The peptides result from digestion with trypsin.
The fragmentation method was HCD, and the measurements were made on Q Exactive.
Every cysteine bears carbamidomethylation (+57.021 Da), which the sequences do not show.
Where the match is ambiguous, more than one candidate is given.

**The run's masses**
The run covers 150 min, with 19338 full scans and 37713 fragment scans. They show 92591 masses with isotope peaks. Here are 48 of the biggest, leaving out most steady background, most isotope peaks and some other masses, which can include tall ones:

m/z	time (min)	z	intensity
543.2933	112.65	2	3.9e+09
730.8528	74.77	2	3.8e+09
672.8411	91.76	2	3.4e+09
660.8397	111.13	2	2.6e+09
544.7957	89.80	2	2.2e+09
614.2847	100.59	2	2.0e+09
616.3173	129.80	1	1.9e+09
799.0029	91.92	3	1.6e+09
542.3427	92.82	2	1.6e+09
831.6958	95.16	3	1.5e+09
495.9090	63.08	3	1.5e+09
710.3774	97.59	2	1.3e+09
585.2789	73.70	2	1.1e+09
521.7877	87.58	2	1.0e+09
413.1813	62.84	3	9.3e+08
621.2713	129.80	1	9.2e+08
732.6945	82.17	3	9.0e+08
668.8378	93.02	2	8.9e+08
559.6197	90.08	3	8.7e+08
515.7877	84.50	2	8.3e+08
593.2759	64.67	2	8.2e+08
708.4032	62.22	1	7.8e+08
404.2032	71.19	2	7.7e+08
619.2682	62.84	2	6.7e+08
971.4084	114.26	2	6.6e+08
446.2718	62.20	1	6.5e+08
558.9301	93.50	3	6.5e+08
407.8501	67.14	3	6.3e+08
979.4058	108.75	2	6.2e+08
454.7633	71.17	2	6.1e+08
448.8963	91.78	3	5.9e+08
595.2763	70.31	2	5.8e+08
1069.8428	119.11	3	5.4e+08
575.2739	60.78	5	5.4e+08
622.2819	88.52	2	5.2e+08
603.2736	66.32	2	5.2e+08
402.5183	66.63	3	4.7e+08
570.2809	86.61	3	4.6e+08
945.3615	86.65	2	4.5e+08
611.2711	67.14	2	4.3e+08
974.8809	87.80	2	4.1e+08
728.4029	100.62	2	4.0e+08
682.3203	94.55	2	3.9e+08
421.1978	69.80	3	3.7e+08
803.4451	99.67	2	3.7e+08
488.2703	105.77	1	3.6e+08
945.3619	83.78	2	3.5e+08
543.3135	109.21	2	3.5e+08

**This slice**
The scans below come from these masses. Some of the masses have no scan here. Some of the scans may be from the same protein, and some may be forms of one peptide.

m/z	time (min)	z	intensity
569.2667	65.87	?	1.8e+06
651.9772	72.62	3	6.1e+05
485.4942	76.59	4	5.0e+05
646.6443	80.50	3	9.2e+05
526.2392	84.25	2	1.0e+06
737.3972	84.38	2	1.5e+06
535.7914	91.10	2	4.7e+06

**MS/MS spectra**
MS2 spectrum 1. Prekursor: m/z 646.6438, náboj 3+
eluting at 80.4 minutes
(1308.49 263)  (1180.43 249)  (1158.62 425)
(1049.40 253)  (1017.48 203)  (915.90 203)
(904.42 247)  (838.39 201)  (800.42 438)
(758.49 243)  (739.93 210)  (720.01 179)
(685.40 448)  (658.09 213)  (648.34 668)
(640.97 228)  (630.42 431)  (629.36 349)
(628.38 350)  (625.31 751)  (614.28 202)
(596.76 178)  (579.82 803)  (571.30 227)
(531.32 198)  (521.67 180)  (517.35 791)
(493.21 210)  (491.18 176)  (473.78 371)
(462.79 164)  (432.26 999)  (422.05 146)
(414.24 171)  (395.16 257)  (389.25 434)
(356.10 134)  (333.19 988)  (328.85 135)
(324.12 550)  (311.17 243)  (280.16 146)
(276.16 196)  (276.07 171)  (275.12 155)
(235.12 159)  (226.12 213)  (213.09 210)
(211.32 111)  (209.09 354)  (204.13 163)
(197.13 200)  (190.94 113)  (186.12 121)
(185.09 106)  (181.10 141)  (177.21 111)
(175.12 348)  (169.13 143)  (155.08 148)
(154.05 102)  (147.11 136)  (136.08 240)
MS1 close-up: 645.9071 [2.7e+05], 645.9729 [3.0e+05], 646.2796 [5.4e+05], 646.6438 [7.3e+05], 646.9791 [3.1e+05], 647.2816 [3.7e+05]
Possible identities:
* [-17.0265]-QPDAM[+15.9949]THPDGMQIKITR (very strong)
Marked peaks:
ion	m/z
y1	175.12
a2	181.10
int. PD-CO	185.09
y3-H2O++	186.12
b2	209.09
int. PD	213.09
int. HP	235.12
y2	276.16
b3	324.12
y3	389.25
b4	395.16
y8++	473.78
y4	517.35
y10-NH3++	571.30
y10++	579.82
parent-CH4SO+++	625.31
y5	630.42
parent-NH3+++	640.97
y11++	648.34
y6	758.49
b10	1049.40
y10	1158.62
b11	1180.43
b12	1308.49

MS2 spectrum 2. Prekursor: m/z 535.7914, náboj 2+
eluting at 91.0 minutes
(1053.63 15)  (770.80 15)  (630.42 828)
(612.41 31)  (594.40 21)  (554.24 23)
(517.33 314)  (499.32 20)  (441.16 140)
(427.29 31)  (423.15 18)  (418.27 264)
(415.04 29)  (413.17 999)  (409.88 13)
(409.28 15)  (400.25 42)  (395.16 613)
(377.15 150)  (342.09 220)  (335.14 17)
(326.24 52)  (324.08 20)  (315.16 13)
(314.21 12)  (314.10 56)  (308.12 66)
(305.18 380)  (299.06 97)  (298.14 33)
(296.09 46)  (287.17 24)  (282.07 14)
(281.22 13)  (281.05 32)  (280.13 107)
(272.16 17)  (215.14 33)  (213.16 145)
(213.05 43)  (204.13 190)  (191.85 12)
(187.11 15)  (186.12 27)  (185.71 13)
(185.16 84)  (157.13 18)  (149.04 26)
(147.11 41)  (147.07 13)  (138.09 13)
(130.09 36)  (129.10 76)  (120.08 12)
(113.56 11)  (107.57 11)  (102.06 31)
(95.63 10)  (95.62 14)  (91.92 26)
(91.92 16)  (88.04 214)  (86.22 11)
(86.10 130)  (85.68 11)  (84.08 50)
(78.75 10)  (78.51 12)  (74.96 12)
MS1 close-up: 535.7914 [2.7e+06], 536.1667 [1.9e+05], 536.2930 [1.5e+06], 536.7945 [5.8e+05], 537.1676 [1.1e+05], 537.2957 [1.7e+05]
Possible identities:
* D[-18.0106]DEVIVLTGK (weak)
* DD[-18.0106]EVIVLTGK (weak)
Marked peaks (top candidate):
ion	m/z
Imm-K-NH3	84.08
Imm-L/I	86.10
Imm-D	88.04
Imm-E	102.06
y1-H2O	129.10
y1-NH3	130.09
y1	147.11
int. VI-CO	185.16
y2-H2O	186.12
y2-NH3	187.11
y2	204.13
b2	213.05
int. VI	213.16
int. LT	215.14
int. LTG	272.16
y3-H2O	287.17
y3	305.18
a3	314.10
int. VLT	314.21
b3-H2O	324.08
int. IVL	326.24
b3	342.09
y4-H2O	400.25
a4	413.17
y4	418.27
b4-H2O	423.15
int. IVLT	427.29
b4	441.16
y5-H2O	499.32
y5	517.33
b5	554.24
y6-H2O	612.41
y6	630.42

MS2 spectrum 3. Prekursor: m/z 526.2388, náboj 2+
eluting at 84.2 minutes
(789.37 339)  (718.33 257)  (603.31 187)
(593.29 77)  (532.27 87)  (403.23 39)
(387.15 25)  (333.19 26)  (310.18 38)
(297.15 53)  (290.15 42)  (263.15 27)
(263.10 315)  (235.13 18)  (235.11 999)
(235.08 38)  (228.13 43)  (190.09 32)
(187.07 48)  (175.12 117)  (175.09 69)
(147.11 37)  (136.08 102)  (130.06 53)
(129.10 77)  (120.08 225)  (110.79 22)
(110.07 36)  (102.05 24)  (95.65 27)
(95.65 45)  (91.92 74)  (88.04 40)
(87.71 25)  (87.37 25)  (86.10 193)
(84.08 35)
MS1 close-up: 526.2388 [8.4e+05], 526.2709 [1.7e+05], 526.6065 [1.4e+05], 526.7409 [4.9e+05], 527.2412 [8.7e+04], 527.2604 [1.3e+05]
Possible identities:
* DFADAQ[+0.9840]LDR (very strong)
Marked peaks:
ion	m/z
Imm-L/I	86.10
a1	88.04
Imm-F	120.08
y1	175.12
int. AD	187.07
a2	235.11
b2	263.10
y2	290.15
int. ADAQ[+0.9840]	387.15
y3	403.23
y4	532.27
y5	603.31
y6	718.33
y7	789.37

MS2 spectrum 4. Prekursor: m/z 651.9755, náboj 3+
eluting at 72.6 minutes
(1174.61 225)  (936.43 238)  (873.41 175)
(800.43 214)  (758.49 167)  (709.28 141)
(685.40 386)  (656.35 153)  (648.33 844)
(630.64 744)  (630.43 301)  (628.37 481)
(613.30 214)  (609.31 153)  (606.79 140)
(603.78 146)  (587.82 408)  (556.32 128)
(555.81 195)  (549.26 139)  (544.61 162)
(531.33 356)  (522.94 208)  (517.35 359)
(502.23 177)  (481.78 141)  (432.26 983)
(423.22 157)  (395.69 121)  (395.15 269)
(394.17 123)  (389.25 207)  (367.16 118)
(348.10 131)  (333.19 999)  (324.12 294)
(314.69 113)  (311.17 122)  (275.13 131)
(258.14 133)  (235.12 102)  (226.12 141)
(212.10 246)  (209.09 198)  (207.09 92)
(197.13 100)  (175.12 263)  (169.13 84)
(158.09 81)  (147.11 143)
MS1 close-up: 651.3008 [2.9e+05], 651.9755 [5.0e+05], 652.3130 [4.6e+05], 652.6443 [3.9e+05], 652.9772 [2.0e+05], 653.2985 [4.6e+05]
Compared with scan 1, the neutral mass is about 16.00 Da heavier. Shared peaks include scan 1's b2, b3, b4, y1, y3, y4, y5 and y6. Moved by the same mass, divided by the ion's charge: that scan's y8++ to 481.78, y10++ to 587.82, y11++ to 656.35.
Possible identities:
* [-17.0265]-QPDAM[+15.9949]THPDGM[+15.9949]QIKITR (very strong)
Marked peaks:
ion	m/z
y1-NH3	158.09
y1	175.12
b2	209.09
b3	324.12
a4	367.16
y3	389.25
b4	395.15
y8++	481.78
y4	517.35
y10-CH4SO++	555.81
y10++	587.82
y5	630.43
parent-CH4SO+++	630.64
y11++	656.35
y6	758.49

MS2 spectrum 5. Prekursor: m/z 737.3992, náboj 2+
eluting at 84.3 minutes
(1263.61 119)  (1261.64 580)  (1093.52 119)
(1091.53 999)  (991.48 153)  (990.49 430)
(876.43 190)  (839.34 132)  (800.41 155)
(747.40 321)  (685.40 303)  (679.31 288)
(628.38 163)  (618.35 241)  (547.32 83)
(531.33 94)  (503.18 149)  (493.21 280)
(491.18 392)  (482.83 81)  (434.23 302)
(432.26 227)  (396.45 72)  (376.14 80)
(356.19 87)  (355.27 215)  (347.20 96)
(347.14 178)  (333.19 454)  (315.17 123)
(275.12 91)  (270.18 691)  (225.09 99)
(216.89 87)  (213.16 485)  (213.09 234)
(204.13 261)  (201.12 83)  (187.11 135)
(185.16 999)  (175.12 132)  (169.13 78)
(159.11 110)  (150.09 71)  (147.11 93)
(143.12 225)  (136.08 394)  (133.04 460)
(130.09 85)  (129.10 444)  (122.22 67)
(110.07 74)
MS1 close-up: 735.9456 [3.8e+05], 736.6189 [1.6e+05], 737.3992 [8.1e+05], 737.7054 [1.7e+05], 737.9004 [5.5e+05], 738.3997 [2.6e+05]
Possible identities:
* VVAITNEEAISTAR (very strong)
Marked peaks:
ion	m/z
y1	175.12
b3	270.18
y3	347.20
y4	434.23
y5	547.32
y6	618.35
y7	747.40
y8	876.43
y9	990.49
y10	1091.53

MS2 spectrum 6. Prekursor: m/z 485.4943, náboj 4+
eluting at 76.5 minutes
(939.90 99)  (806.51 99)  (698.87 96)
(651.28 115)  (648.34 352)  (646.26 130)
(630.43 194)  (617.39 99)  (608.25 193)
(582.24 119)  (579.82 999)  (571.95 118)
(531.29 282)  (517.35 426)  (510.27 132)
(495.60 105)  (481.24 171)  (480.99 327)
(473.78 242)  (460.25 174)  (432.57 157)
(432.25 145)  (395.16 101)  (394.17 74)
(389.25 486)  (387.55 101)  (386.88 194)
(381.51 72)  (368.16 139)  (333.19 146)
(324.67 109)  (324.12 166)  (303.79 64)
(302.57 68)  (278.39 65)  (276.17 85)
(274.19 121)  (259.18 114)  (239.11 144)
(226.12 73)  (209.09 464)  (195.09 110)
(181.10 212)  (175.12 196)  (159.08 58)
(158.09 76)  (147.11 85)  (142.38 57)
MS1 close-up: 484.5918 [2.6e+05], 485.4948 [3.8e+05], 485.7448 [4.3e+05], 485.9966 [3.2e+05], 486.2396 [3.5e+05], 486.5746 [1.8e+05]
Relative to scan 1, the neutral mass is about 1.04 Da heavier. Shared peaks include scan 1's y1, y2, y3, y4, y5, y8++, y10++ and y11++.
Possible identities:
* QPDAMTHPDGMQIKITR (very strong)
Marked peaks:
ion	m/z
y1-NH3	158.09
y1	175.12
b2-NH3	209.09
b2	226.12
int. TH	239.11
y4++	259.18
y2	276.17
b3-NH3	324.12
y10+++	386.88
y3	389.25
b4-H2O	394.17
b4-NH3	395.16
y11+++	432.57
y8++	473.78
parent-H2O++++	480.99
parent-NH3++++	481.24
y4	517.35
y9++	531.29
y15+++	571.95
y10++	579.82
b11-H2O++	582.24
y5	630.43
b12-H2O++	646.26
y11++	648.34
y12++	698.87

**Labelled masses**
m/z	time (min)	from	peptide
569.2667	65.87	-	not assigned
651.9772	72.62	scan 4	[-17.0265]-QPDAM[+15.9949]THPDGM[+15.9949]QIKITR
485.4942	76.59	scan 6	QPDAMTHPDGMQIKITR
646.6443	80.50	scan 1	[-17.0265]-QPDAM[+15.9949]THPDGMQIKITR
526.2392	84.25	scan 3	DFADAQ[+0.9840]LDR
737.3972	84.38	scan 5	VVAITNEEAISTAR
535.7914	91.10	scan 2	D[-18.0106]DEVIVLTGK (site uncertain)